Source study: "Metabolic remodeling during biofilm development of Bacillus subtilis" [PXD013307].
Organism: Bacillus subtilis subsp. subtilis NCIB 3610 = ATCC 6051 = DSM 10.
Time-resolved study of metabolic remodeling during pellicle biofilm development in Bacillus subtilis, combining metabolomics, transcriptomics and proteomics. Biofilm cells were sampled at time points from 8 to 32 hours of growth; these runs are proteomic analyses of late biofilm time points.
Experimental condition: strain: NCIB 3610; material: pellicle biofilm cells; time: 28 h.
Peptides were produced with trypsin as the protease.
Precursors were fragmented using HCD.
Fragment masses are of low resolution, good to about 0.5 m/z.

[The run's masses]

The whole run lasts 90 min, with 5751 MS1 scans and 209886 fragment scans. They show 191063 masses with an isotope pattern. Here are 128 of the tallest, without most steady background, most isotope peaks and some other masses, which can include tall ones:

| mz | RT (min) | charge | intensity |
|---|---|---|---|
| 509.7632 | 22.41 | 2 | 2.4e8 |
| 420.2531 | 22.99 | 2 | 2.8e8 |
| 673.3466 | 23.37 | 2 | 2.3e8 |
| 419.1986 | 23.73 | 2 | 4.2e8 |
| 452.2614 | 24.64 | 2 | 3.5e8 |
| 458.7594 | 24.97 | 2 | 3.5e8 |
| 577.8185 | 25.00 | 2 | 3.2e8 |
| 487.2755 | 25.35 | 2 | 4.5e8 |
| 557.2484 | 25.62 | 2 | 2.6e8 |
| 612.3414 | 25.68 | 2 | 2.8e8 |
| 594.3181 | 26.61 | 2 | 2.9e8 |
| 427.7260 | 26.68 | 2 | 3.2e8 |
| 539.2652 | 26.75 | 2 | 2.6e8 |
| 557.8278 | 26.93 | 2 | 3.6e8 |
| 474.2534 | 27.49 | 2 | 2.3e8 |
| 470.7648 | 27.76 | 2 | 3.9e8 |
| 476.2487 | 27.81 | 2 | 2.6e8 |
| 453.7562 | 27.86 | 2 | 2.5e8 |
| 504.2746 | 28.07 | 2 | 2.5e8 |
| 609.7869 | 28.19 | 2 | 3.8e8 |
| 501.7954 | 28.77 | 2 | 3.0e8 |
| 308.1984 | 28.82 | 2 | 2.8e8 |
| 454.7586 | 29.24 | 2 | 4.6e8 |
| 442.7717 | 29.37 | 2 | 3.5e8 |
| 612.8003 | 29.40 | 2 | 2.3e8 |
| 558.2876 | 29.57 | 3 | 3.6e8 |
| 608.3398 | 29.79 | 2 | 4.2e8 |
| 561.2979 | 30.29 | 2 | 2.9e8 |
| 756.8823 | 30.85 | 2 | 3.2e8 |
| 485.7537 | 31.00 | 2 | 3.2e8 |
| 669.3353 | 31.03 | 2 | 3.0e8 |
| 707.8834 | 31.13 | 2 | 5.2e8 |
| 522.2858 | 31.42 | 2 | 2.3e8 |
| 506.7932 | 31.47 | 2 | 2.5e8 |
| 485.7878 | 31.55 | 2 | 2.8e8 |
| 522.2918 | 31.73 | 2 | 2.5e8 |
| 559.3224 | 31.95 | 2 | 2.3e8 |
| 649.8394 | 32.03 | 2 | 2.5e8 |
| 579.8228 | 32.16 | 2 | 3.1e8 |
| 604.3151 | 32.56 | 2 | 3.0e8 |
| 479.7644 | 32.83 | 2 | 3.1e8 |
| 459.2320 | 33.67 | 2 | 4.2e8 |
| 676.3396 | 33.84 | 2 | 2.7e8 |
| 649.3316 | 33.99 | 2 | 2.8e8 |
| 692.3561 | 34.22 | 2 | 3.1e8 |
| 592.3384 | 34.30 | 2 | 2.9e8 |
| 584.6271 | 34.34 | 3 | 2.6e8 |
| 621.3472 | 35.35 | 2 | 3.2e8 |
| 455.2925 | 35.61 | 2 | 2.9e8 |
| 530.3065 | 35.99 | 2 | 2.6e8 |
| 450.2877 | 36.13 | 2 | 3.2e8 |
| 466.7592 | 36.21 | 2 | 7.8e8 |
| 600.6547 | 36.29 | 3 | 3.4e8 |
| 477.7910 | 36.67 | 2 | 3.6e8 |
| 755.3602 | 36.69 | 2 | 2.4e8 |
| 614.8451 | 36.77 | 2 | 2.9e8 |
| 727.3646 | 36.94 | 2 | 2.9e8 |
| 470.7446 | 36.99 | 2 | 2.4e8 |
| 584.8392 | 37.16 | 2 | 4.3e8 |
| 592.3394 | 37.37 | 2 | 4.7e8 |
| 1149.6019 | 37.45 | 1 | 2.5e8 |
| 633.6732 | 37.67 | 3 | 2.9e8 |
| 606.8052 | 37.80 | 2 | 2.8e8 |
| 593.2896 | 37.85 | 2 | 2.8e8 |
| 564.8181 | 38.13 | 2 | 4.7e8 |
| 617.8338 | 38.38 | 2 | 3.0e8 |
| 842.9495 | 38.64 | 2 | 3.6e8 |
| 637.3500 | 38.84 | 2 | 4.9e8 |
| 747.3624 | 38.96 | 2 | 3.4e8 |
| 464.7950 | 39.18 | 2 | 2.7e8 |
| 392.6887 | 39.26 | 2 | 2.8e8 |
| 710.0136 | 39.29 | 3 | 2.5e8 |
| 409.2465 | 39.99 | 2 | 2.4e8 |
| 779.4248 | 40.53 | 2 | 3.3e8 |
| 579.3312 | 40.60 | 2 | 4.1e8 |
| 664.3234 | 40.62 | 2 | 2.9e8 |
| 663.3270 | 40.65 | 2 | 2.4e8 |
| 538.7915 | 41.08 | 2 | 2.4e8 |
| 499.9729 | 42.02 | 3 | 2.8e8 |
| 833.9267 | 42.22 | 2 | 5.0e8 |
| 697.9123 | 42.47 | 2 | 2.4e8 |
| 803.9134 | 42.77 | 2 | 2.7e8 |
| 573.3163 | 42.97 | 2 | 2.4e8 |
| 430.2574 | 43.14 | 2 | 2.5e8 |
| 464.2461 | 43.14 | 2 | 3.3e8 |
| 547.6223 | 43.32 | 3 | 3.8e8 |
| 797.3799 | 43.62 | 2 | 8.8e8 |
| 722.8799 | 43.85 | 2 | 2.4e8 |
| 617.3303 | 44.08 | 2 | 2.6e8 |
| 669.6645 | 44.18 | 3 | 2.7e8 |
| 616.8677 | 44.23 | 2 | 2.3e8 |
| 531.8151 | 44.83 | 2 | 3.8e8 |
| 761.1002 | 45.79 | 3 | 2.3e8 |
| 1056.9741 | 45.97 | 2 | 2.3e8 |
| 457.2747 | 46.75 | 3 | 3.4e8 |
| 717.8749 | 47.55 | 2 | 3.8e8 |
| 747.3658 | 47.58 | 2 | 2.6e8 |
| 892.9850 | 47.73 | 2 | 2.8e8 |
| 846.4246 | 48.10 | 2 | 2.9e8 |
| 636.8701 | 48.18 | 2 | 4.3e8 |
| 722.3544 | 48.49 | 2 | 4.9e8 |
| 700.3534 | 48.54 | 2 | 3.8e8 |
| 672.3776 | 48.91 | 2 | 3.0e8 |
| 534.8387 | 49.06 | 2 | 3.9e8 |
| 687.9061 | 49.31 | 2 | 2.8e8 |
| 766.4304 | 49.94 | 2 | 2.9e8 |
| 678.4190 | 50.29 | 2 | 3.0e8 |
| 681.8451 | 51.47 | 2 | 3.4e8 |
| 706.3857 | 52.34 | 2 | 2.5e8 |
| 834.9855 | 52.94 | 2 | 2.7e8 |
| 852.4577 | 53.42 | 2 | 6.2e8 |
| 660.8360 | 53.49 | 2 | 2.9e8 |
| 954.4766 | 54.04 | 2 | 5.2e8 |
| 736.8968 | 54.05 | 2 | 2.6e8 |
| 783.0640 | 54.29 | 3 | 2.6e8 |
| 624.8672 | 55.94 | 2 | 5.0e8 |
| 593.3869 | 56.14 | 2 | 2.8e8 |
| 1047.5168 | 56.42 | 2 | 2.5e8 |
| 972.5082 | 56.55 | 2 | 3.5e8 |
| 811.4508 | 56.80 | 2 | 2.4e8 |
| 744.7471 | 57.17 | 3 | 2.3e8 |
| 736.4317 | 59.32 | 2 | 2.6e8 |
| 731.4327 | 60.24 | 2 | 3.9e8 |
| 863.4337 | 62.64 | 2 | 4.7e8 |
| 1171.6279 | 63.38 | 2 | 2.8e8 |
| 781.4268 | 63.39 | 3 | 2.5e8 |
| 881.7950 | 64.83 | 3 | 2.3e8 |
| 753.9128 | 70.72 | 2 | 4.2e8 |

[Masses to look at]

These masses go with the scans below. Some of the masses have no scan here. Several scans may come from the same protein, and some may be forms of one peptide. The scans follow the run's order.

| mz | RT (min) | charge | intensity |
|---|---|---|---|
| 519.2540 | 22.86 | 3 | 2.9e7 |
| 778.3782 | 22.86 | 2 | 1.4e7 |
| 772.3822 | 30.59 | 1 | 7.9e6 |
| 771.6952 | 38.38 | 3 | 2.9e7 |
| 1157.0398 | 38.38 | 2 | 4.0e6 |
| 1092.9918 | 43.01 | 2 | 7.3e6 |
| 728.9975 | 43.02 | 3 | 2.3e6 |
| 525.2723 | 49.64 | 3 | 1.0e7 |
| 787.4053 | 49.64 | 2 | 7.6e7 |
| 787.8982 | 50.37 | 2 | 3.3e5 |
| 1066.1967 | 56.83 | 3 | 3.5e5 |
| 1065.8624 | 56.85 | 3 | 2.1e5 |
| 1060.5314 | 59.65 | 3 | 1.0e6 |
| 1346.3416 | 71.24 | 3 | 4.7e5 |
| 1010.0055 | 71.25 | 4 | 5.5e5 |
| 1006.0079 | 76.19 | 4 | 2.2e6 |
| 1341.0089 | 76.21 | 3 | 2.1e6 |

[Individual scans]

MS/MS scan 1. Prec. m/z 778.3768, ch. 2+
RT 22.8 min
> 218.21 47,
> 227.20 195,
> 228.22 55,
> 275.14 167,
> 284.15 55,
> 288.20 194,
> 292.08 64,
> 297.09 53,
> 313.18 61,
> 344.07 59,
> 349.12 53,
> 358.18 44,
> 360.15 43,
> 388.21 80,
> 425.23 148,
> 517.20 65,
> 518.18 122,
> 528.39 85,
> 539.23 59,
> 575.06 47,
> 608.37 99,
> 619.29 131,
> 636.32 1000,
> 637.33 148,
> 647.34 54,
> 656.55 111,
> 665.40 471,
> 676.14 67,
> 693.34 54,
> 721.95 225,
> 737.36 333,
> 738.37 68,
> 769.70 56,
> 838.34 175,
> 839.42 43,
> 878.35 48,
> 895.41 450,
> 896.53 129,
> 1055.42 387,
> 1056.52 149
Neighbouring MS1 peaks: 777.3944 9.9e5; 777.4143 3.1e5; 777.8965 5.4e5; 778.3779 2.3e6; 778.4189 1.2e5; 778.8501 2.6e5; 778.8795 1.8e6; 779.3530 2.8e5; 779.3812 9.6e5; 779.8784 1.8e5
Candidate: IIGGC(cam)C(cam)GTTPNHIR
How sure: very high
Source protein: Bifunctional homocysteine S-methyltransferase/5,10-methylenetetrahydrofolate reductase (yitJ, O06745)
Labelled peaks:
* 227.20 = b2
* 284.15 = b3
* 288.20 = y2
* 313.18 = a4
* 425.23 = y3
* 528.39 = y9++
* 539.23 = y4
* 608.37 = y10++
* 619.29 = y5-NH3
* 636.32 = y5
* 637.33 = y5 13C
* 665.40 = y12++
* 721.95 = y13++
* 737.36 = y6
* 738.37 = y6 13C
* 838.34 = y7
* 839.42 = y7 13C
* 878.35 = y8-NH3
* 895.41 = y8
* 896.53 = y8 13C
* 1055.42 = y9
* 1056.52 = y9 13C

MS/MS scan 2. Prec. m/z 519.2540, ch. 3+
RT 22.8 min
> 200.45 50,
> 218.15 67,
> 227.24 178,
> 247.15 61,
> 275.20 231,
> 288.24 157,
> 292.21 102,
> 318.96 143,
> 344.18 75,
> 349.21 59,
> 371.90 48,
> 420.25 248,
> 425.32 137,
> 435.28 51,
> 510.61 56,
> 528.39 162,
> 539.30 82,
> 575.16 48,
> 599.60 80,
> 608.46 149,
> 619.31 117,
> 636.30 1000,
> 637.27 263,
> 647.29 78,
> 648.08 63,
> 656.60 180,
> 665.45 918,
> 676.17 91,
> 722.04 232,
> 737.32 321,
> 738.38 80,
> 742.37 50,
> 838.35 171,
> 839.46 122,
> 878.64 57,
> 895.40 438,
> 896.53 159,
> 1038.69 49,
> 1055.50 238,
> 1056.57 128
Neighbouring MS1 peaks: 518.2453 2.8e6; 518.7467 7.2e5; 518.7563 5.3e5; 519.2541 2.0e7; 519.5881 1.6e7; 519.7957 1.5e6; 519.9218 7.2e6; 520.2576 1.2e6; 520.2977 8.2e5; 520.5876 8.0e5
The same neutral mass as scan 1, at another charge and at about the same time. Recurring here: that scan's y6, y7, y8, y9, y9++, y10++, y12++ and y13++.
Candidate: IIGGC(cam)C(cam)GTTPNHIR
How sure: very high
Source protein: Bifunctional homocysteine S-methyltransferase/5,10-methylenetetrahydrofolate reductase (yitJ, O06745)
Labelled peaks:
* 227.24 = b2
* 288.24 = y2
* 318.96 = y5++
* 425.32 = y3
* 528.39 = y9++
* 539.30 = y4
* 608.46 = y10++
* 619.31 = y5-NH3
* 636.30 = y5
* 637.27 = y5 13C
* 665.45 = y12++
* 722.04 = y13++
* 737.32 = y6
* 738.38 = y6 13C
* 838.35 = y7
* 895.40 = y8
* 896.53 = y8 13C
* 1055.50 = y9
* 1056.57 = y9 13C

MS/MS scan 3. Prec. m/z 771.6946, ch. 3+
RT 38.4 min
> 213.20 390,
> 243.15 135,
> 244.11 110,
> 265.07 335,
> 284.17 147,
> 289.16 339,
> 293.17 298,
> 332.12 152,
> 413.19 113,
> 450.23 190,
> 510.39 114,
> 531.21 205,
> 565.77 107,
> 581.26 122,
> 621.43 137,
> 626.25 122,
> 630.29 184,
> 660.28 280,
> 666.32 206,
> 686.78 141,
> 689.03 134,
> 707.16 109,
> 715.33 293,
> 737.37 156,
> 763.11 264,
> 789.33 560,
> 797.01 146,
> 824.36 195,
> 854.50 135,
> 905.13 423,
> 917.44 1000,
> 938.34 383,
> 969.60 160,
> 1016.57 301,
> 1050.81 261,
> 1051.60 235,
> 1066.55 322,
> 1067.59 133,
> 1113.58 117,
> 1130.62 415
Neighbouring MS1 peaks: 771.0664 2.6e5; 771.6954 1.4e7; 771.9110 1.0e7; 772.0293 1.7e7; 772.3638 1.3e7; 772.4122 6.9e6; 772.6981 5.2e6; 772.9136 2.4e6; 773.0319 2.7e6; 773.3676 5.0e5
Candidate: LVYETDDTYFQNSASEFRK
How sure: very high
Source protein: Bifunctional homocysteine S-methyltransferase/5,10-methylenetetrahydrofolate reductase (yitJ, O06745)
Labelled peaks:
* 213.20 = b2
* 450.23 = y3
* 666.32 = y5
* 689.03 = y11++
* 737.37 = y6
* 789.33 = b13++
* 797.01 = y13++
* 824.36 = y7
* 854.50 = y14++
* 905.13 = y15++
* 938.34 = y8
* 969.60 = y16++
* 1050.81 = y17++
* 1066.55 = y9
* 1067.59 = y9 13C

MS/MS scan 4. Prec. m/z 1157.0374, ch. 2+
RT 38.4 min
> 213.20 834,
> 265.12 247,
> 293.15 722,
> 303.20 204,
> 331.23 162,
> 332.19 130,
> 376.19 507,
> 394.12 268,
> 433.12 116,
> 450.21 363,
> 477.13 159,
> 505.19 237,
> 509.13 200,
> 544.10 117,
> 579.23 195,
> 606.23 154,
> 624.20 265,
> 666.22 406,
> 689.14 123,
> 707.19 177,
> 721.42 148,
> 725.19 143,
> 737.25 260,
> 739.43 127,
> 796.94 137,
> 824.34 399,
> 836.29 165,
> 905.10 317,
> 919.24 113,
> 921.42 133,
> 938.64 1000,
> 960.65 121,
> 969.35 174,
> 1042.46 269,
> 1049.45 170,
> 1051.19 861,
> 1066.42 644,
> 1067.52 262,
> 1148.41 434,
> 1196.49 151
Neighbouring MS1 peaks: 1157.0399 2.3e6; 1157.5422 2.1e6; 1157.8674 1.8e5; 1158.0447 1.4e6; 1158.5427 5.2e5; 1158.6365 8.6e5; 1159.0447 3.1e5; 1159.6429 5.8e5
Same neutral mass as scan 3, in a different charge state and at about the same time. The peaks in common include scan 3's y5, y6, y7, y9, y13++, y15++, y16++ and y17++.
Candidate: LVYETDDTYFQNSASEFRK
How sure: very high
Source protein: Bifunctional homocysteine S-methyltransferase/5,10-methylenetetrahydrofolate reductase (yitJ, O06745)
Labelled peaks:
* 213.20 = b2
* 303.20 = y2
* 376.19 = b3
* 433.12 = y3-NH3
* 450.21 = y3
* 477.13 = a4
* 505.19 = b4
* 579.23 = y4
* 606.23 = b5
* 666.22 = y5
* 721.42 = b6
* 737.25 = y6
* 739.43 = y12++
* 796.94 = y13++
* 824.34 = y7
* 836.29 = b7
* 905.10 = y15++
* 919.24 = b8-H2O
* 921.42 = y8-NH3
* 969.35 = y16++
* 1049.45 = y9-NH3
* 1051.19 = y17++
* 1066.42 = y9
* 1067.52 = y9 13C
* 1196.49 = y10-NH3

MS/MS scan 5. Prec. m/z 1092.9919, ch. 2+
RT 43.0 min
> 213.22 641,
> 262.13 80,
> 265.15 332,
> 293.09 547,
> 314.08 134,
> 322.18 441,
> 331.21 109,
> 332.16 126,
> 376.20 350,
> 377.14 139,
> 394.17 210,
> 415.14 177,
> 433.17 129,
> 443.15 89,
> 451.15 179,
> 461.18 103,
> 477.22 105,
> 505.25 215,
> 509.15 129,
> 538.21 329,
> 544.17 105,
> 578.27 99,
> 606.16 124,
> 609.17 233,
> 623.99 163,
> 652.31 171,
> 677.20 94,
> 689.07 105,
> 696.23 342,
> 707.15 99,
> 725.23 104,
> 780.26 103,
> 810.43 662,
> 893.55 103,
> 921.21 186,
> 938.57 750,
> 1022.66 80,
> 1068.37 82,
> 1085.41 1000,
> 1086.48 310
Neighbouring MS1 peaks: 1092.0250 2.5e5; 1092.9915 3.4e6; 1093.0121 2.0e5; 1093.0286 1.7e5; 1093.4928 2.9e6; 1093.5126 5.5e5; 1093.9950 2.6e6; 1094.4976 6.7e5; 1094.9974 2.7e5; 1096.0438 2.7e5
Relative to scan 4, this peptide measures about 128.09 Da lighter. Shared peaks include that scan's b2, b3, b4 and b5. Shifted by that mass: scan 4's y3 to 322.18 (y2 here), y4 to 451.15 (y3 here), y5 to 538.21 (y4 here), y6 to 609.17 (y5 here), y7 to 696.23 (y6 here).
Candidate: LVYETDDTYFQNSASEFR
How sure: very high
Source protein: Bifunctional homocysteine S-methyltransferase/5,10-methylenetetrahydrofolate reductase (yitJ, O06745)
Labelled peaks:
* 213.22 = b2
* 322.18 = y2
* 376.20 = b3
* 433.17 = y3-H2O
* 451.15 = y3
* 477.22 = a4
* 505.25 = b4
* 538.21 = y4
* 578.27 = a5
* 606.16 = b5
* 609.17 = y5
* 696.23 = y6
* 810.43 = y7
* 938.57 = y8
* 1068.37 = y9-NH3
* 1085.41 = y9
* 1086.48 = y9 13C

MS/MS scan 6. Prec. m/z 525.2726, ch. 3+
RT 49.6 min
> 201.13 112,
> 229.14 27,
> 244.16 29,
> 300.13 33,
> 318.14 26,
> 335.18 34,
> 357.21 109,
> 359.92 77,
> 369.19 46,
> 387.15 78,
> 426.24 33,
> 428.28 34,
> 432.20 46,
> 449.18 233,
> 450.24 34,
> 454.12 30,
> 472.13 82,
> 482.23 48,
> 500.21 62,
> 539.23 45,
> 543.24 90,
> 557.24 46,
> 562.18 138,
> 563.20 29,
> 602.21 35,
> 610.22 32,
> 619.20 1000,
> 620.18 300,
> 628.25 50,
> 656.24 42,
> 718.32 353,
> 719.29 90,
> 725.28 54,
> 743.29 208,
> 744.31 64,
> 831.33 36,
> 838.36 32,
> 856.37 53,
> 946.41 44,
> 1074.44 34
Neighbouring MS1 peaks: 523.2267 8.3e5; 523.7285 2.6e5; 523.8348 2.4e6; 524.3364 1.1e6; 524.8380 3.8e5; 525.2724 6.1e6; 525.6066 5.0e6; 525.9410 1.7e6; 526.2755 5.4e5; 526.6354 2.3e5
Candidate: SIADLGADIVGINC(cam)R
How sure: very high
Source protein: Bifunctional homocysteine S-methyltransferase/5,10-methylenetetrahydrofolate reductase (yitJ, O06745)
Labelled peaks:
* 201.13 = b2
* 244.16 = a3
* 318.14 = y2-NH3
* 335.18 = y2
* 369.19 = b4-H2O
* 387.15 = b4
* 432.20 = y3-NH3
* 449.18 = y3
* 450.24 = y3 13C
* 472.13 = a5
* 482.23 = b5-H2O
* 500.21 = b5
* 539.23 = b6-H2O
* 557.24 = b6
* 562.18 = y4
* 602.21 = y5-NH3
* 610.22 = b7-H2O
* 619.20 = y5
* 620.18 = y5 13C
* 628.25 = b7
* 718.32 = y6
* 719.29 = y6 13C
* 725.28 = b8-H2O
* 743.29 = b8
* 744.31 = b8 13C
* 831.33 = y7
* 838.36 = b9-H2O
* 856.37 = b9
* 946.41 = y8
* 1074.44 = y10

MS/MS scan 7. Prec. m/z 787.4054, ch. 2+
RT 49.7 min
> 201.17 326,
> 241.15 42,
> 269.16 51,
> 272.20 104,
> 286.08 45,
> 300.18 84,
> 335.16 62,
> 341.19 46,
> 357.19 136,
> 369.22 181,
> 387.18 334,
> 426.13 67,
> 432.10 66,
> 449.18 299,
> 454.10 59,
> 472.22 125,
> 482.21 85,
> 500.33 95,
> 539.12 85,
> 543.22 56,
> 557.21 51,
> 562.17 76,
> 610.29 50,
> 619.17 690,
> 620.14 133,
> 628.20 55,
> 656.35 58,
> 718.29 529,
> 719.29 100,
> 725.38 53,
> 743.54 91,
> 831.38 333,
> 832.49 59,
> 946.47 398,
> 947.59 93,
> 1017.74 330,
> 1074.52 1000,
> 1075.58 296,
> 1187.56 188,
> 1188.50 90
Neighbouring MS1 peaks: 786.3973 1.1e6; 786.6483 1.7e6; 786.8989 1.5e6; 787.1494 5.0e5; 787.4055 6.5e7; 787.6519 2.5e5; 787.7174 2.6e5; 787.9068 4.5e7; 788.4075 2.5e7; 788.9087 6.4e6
The same neutral mass as scan 6, in a different charge state and at about the same time. Recurring here: scan 6's y2, y3, y4, y5, y6, y7, y8 and y10.
Candidate: SIADLGADIVGINC(cam)R
How sure: very high
Source protein: Bifunctional homocysteine S-methyltransferase/5,10-methylenetetrahydrofolate reductase (yitJ, O06745)
Labelled peaks:
* 201.17 = b2
* 272.20 = b3
* 335.16 = y2
* 369.22 = b4-H2O
* 387.18 = b4
* 432.10 = y3-NH3
* 449.18 = y3
* 472.22 = a5
* 482.21 = b5-H2O
* 500.33 = b5
* 539.12 = b6-H2O
* 557.21 = b6
* 562.17 = y4
* 610.29 = b7-H2O
* 619.17 = y5
* 620.14 = y5 13C
* 628.20 = b7
* 718.29 = y6
* 719.29 = y6 13C
* 725.38 = b8-H2O
* 743.54 = b8
* 831.38 = y7
* 832.49 = y7 13C
* 946.47 = y8
* 947.59 = y8 13C
* 1017.74 = y9
* 1074.52 = y10
* 1075.58 = y10 13C
* 1187.56 = y11
* 1188.50 = y11 13C

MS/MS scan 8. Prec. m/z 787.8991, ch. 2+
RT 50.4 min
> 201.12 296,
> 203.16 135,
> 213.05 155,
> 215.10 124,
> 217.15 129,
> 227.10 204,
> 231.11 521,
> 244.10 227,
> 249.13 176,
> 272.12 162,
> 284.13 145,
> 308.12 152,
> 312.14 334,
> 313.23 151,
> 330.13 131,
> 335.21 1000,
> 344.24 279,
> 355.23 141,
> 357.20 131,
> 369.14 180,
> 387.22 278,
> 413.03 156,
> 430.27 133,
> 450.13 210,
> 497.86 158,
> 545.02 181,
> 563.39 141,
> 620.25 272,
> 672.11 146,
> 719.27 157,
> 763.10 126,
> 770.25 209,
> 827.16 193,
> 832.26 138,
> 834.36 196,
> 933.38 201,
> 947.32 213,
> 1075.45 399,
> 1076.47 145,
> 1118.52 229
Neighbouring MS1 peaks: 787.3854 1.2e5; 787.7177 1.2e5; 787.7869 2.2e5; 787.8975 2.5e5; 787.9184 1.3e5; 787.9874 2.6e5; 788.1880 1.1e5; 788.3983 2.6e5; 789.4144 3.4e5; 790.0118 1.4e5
Against scan 7, the neutral mass is about 0.99 Da heavier. Recurring here: scan 7's b2, b3, b4 and y2.
Candidate: SIADLGADIVGIN(deam)C(cam)R
How sure: very high
Source protein: Bifunctional homocysteine S-methyltransferase/5,10-methylenetetrahydrofolate reductase (yitJ, O06745)
Labelled peaks:
* 201.12 = b2
* 244.10 = a3
* 272.12 = b3
* 335.21 = y2
* 369.14 = b4-H2O
* 387.22 = b4
* 450.13 = y3
* 620.25 = y5
* 719.27 = y6
* 832.26 = y7
* 947.32 = y8
* 1075.45 = y10
* 1076.47 = y10 13C

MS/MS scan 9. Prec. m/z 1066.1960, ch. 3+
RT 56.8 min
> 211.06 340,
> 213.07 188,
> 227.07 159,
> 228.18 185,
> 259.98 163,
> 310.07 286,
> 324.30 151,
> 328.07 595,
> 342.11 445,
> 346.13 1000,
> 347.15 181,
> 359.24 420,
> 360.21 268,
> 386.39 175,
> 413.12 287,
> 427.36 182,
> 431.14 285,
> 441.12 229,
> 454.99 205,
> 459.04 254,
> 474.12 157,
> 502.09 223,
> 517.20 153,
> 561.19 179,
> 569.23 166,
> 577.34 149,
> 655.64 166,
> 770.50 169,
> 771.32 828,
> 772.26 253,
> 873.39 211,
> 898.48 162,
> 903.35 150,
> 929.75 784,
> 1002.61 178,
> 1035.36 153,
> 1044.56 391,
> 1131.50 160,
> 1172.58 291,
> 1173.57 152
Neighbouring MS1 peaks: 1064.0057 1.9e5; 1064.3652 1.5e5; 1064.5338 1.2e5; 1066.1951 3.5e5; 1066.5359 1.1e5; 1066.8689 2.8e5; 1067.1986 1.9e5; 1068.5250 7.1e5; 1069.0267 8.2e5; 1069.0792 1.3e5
Candidate: ETDLPIMLNVSM(ox)HEQGVLQDGTPLSDALR isolated at M+1
How sure: moderate
Other candidates: ETDLPIM(ox)LNVSMHEQGVLQDGTPLSDALR isolated at M+1 (very low)
These differ only in where the modification sits.
Source protein: Bifunctional homocysteine S-methyltransferase/5,10-methylenetetrahydrofolate reductase (yitJ, O06745)
Labelled peaks under the best match:
* 213.07 = b2-H2O
* 328.07 = b3-H2O
* 346.13 = b3
* 359.24 = y3
* 386.39 = y7++
* 431.14 = a4
* 441.12 = b4-H2O
* 459.04 = b4
* 474.12 = y4
* 561.19 = y5
* 771.32 = y7
* 772.26 = y7 13C
* 929.75 = y9
* 1035.36 = y19++
* 1044.56 = y10
* 1172.58 = y11
* 1173.57 = y11 13C

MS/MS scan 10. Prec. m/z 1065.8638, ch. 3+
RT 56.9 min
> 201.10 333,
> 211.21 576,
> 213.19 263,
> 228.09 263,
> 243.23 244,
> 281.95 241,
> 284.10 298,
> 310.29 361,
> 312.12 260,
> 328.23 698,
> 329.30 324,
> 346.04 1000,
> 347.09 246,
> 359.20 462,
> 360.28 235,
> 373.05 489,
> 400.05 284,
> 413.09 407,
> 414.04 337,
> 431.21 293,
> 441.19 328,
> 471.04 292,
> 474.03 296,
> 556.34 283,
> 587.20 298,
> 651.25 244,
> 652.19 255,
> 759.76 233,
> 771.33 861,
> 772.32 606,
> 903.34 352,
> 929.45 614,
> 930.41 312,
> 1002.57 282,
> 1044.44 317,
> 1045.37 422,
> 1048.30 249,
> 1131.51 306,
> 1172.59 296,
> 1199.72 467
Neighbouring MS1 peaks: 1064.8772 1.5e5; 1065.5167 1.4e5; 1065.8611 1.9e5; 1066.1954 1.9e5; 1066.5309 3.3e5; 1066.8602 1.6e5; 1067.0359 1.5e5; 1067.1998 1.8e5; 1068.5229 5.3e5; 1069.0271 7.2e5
Candidate: ETDLPIMLNVSM(ox)HEQGVLQDGTPLSDALR
How sure: low
Other candidates: ETDLPIM(ox)LNVSMHEQGVLQDGTPLSDALR (low)
These differ only in where the modification sits.
Source protein: Bifunctional homocysteine S-methyltransferase/5,10-methylenetetrahydrofolate reductase (yitJ, O06745)
Labelled peaks under the best match:
* 346.04 = b3
* 359.20 = y3
* 431.21 = a4
* 556.34 = b5
* 587.20 = y11++
* 651.25 = b6-H2O
* 771.33 = y7
* 929.45 = y9
* 930.41 = y9 13C
* 1044.44 = y10
* 1172.59 = y11

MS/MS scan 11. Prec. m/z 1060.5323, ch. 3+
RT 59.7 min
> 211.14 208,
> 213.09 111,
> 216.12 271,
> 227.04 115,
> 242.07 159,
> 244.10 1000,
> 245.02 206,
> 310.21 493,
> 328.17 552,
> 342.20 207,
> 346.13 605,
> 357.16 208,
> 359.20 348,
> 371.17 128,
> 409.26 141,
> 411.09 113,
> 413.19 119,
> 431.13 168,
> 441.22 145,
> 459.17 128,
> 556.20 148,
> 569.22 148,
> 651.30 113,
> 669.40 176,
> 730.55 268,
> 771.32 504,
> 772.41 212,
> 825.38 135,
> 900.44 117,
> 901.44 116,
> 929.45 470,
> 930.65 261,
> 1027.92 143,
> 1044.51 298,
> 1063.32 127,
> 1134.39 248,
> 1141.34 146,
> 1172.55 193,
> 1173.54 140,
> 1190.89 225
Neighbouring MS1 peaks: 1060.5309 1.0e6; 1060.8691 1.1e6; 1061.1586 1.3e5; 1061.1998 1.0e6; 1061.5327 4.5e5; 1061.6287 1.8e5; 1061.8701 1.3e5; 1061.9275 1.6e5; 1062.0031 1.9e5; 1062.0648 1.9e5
Candidate: ETDLPIMLNVSMHEQGVLQDGTPLSDALR
How sure: high
Source protein: Bifunctional homocysteine S-methyltransferase/5,10-methylenetetrahydrofolate reductase (yitJ, O06745)
Labelled peaks:
* 213.09 = b2-H2O
* 328.17 = b3-H2O
* 342.20 = y3-NH3
* 346.13 = b3
* 359.20 = y3
* 431.13 = a4
* 441.22 = b4-H2O
* 459.17 = b4
* 556.20 = b5
* 651.30 = b6-H2O
* 669.40 = b6
* 771.32 = y7
* 772.41 = y7 13C
* 929.45 = y9
* 1027.92 = y19++
* 1044.51 = y10
* 1134.39 = y21++
* 1172.55 = y11
* 1173.54 = y11 13C
* 1190.89 = y22++

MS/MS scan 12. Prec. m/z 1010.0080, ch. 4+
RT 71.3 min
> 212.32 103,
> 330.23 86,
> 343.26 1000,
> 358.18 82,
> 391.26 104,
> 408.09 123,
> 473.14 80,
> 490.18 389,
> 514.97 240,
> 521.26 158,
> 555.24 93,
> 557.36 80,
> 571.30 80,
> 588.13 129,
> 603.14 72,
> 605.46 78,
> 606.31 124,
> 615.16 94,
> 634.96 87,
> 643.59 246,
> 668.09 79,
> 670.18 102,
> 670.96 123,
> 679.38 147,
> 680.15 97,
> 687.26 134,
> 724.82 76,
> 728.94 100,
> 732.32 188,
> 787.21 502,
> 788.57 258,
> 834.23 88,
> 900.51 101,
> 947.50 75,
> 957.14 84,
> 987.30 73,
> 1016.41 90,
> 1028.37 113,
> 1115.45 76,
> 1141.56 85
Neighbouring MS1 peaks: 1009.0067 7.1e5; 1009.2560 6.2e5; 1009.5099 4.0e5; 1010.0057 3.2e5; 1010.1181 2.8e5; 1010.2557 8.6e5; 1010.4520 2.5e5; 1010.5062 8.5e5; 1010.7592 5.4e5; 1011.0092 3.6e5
Candidate: LGPYHM(ox)IEALSEVPIFDDVFLSVYPNSSLPSLEEGR
How sure: high
Source protein: Bifunctional homocysteine S-methyltransferase/5,10-methylenetetrahydrofolate reductase (yitJ, O06745)
Labelled peaks:
* 343.26 = y3-H2O
* 358.18 = b6++
* 473.14 = y4-NH3
* 490.18 = y4
* 514.97 = b9++
* 571.30 = b10++
* 603.14 = y5
* 615.16 = b11++
* 643.59 = y12++
* 679.38 = b12++
* 687.26 = a6
* 724.82 = y13++
* 728.94 = b13++
* 787.21 = y7
* 834.23 = b15++
* 900.51 = y8
* 987.30 = y9
* 1028.37 = b9
* 1141.56 = b10

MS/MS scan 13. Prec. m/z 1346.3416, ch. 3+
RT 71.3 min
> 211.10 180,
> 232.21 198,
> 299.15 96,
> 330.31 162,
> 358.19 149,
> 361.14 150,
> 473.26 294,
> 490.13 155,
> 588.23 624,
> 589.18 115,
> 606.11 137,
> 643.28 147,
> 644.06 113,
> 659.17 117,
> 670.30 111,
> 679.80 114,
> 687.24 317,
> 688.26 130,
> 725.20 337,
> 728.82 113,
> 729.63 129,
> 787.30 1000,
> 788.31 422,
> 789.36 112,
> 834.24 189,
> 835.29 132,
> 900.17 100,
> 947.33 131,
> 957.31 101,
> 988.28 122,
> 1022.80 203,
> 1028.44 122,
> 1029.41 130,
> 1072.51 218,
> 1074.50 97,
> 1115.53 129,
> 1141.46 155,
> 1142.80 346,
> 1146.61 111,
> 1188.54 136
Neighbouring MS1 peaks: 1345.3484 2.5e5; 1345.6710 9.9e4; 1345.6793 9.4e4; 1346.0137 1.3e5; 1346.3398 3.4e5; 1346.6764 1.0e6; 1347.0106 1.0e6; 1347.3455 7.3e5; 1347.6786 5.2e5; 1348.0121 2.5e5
The same neutral mass as scan 12, at another charge and at about the same time. Recurring here: that scan's b9, b10, b12++, b13++, y4, y7, y12++ and y13++.
Candidate: LGPYHM(ox)IEALSEVPIFDDVFLSVYPNSSLPSLEEGR
How sure: very high
Source protein: Bifunctional homocysteine S-methyltransferase/5,10-methylenetetrahydrofolate reductase (yitJ, O06745)
Labelled peaks:
* 232.21 = y2
* 358.19 = b6++
* 361.14 = y3
* 490.13 = y4
* 643.28 = y12++
* 679.80 = b12++
* 687.24 = a6
* 725.20 = y13++
* 728.82 = b13++
* 787.30 = y7
* 788.31 = y7 13C
* 957.31 = b8
* 1022.80 = b18++
* 1028.44 = b9
* 1072.51 = b19++
* 1074.50 = y10
* 1141.46 = b10
* 1188.54 = y11

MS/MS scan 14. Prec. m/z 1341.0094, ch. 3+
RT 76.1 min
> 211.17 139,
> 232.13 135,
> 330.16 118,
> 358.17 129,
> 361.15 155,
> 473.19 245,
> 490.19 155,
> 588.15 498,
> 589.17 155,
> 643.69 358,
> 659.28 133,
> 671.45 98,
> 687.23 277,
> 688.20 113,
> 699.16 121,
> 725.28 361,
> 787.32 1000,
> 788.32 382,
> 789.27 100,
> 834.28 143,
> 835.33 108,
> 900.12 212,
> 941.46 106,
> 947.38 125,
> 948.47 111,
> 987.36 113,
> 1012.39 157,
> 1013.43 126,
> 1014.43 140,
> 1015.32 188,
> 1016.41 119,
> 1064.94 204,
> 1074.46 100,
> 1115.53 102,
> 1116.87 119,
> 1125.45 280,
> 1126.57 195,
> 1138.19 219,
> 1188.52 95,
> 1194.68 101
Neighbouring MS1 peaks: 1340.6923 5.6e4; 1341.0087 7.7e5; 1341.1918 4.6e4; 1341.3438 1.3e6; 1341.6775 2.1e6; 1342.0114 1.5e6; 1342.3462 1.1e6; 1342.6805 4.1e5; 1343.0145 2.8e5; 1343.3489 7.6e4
Compared with scan 12, this peptide measures about 16.00 Da lighter. Shared peaks include that scan's y4, y7, y9, y12++ and y13++. Moved by the same mass, divided by the ion's charge: scan 12's b9 to 1012.39, b10 to 1125.45, b12++ to 671.45.
Candidate: LGPYHMIEALSEVPIFDDVFLSVYPNSSLPSLEEGR
How sure: high
Source protein: Bifunctional homocysteine S-methyltransferase/5,10-methylenetetrahydrofolate reductase (yitJ, O06745)
Labelled peaks:
* 232.13 = y2
* 361.15 = y3
* 473.19 = y4-NH3
* 490.19 = y4
* 643.69 = y12++
* 671.45 = b12++
* 699.16 = b6
* 725.28 = y13++
* 787.32 = y7
* 788.32 = y7 13C
* 941.46 = b8
* 987.36 = y9
* 1012.39 = b9
* 1013.43 = b9 13C
* 1014.43 = b18++
* 1074.46 = y10
* 1125.45 = b10
* 1126.57 = b10 13C
* 1188.52 = y11

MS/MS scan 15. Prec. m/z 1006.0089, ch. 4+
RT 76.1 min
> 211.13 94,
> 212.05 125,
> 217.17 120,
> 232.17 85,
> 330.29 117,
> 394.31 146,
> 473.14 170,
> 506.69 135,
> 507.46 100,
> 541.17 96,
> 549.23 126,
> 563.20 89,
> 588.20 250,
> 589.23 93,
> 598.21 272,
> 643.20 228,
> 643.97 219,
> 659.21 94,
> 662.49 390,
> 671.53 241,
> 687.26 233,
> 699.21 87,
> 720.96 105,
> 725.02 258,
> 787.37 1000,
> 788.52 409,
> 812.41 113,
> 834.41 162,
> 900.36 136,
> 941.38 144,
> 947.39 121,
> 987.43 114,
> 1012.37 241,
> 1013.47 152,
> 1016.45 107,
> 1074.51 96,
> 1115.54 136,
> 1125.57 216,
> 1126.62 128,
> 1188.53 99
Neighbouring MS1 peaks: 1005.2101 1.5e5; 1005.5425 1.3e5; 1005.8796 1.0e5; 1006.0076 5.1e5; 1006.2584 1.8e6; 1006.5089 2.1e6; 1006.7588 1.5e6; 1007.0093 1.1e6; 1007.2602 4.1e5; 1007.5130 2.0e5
Same neutral mass as scan 14, in a different charge state and at about the same time. Recurring here: that scan's b10, b12++, y2, y7, y9, y10, y11 and y13++.
Candidate: LGPYHMIEALSEVPIFDDVFLSVYPNSSLPSLEEGR
How sure: high
Source protein: Bifunctional homocysteine S-methyltransferase/5,10-methylenetetrahydrofolate reductase (yitJ, O06745)
Labelled peaks:
* 232.17 = y2
* 394.31 = y7++
* 473.14 = y4-NH3
* 506.69 = b9++
* 563.20 = b10++
* 662.49 = b12-H2O++
* 671.53 = b12++
* 699.21 = b6
* 720.96 = b13++
* 725.02 = y13++
* 787.37 = y7
* 788.52 = y7 13C
* 812.41 = b7
* 900.36 = y8
* 941.38 = b8
* 987.43 = y9
* 1012.37 = b9
* 1013.47 = b9 13C
* 1074.51 = y10
* 1125.57 = b10
* 1126.62 = b10 13C
* 1188.53 = y11

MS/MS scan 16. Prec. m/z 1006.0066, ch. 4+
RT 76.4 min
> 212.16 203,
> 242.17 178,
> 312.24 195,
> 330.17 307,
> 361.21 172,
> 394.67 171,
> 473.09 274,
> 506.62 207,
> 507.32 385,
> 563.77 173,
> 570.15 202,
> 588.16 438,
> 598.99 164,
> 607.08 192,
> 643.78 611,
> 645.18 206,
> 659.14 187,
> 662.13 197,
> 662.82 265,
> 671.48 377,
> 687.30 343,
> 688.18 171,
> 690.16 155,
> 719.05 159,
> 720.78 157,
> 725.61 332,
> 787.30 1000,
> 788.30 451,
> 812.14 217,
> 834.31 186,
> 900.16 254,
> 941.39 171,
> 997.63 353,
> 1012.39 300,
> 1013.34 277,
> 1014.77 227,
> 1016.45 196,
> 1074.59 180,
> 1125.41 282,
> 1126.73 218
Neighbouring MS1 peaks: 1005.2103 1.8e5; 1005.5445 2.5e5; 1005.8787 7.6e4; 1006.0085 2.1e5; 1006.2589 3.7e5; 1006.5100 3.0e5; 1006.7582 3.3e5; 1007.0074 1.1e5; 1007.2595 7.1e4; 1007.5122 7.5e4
Same neutral mass as scan 14, in a different charge state and at about the same time. The peaks in common include that scan's b8, b9, b10, b12++, b18++ and y7.
Candidate: LGPYHMIEALSEVPIFDDVFLSVYPNSSLPSLEEGR
How sure: high
Source protein: Bifunctional homocysteine S-methyltransferase/5,10-methylenetetrahydrofolate reductase (yitJ, O06745)
Labelled peaks:
* 473.09 = y4-NH3
* 506.62 = b9++
* 671.48 = b12++
* 690.16 = y6
* 720.78 = b13++
* 787.30 = y7
* 788.30 = y7 13C
* 812.14 = b7
* 941.39 = b8
* 997.63 = y18++
* 1012.39 = b9
* 1014.77 = b18++
* 1125.41 = b10

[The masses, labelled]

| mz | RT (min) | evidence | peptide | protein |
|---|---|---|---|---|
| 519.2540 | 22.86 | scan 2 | IIGGC(cam)C(cam)GTTPNHIR | yitJ |
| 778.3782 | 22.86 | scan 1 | IIGGC(cam)C(cam)GTTPNHIR | yitJ |
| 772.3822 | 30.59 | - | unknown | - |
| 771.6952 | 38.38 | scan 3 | LVYETDDTYFQNSASEFRK | yitJ |
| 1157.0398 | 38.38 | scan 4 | LVYETDDTYFQNSASEFRK | yitJ |
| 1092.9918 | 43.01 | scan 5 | LVYETDDTYFQNSASEFR | yitJ |
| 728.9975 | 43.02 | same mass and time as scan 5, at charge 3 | LVYETDDTYFQNSASEFR | yitJ |
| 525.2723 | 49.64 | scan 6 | SIADLGADIVGINC(cam)R | yitJ |
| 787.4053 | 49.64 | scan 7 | SIADLGADIVGINC(cam)R | yitJ |
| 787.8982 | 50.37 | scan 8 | SIADLGADIVGIN(deam)C(cam)R | yitJ |
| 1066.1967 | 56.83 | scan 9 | ETDLPIMLNVSM(ox)HEQGVLQDGTPLSDALR isolated at M+1 (site uncertain) | yitJ |
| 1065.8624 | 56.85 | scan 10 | ETDLPIMLNVSM(ox)HEQGVLQDGTPLSDALR (site uncertain) | yitJ |
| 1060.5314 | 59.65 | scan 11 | ETDLPIMLNVSMHEQGVLQDGTPLSDALR | yitJ |
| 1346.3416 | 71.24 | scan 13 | LGPYHM(ox)IEALSEVPIFDDVFLSVYPNSSLPSLEEGR | yitJ |
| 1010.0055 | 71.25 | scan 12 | LGPYHM(ox)IEALSEVPIFDDVFLSVYPNSSLPSLEEGR | yitJ |
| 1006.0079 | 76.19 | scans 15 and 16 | LGPYHMIEALSEVPIFDDVFLSVYPNSSLPSLEEGR | yitJ |
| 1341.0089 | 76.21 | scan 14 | LGPYHMIEALSEVPIFDDVFLSVYPNSSLPSLEEGR | yitJ |

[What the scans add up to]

- Scans 1, 2, 3, 4, 5, 6, 7, 8, 9, 10, 11, 12, 13, 14, 15 and 16: 6 peptides of Bifunctional homocysteine S-methyltransferase/5,10-methylenetetrahydrofolate reductase (yitJ, O06745). These scans cover residues 158-256 and 261-274 of its 612 residues.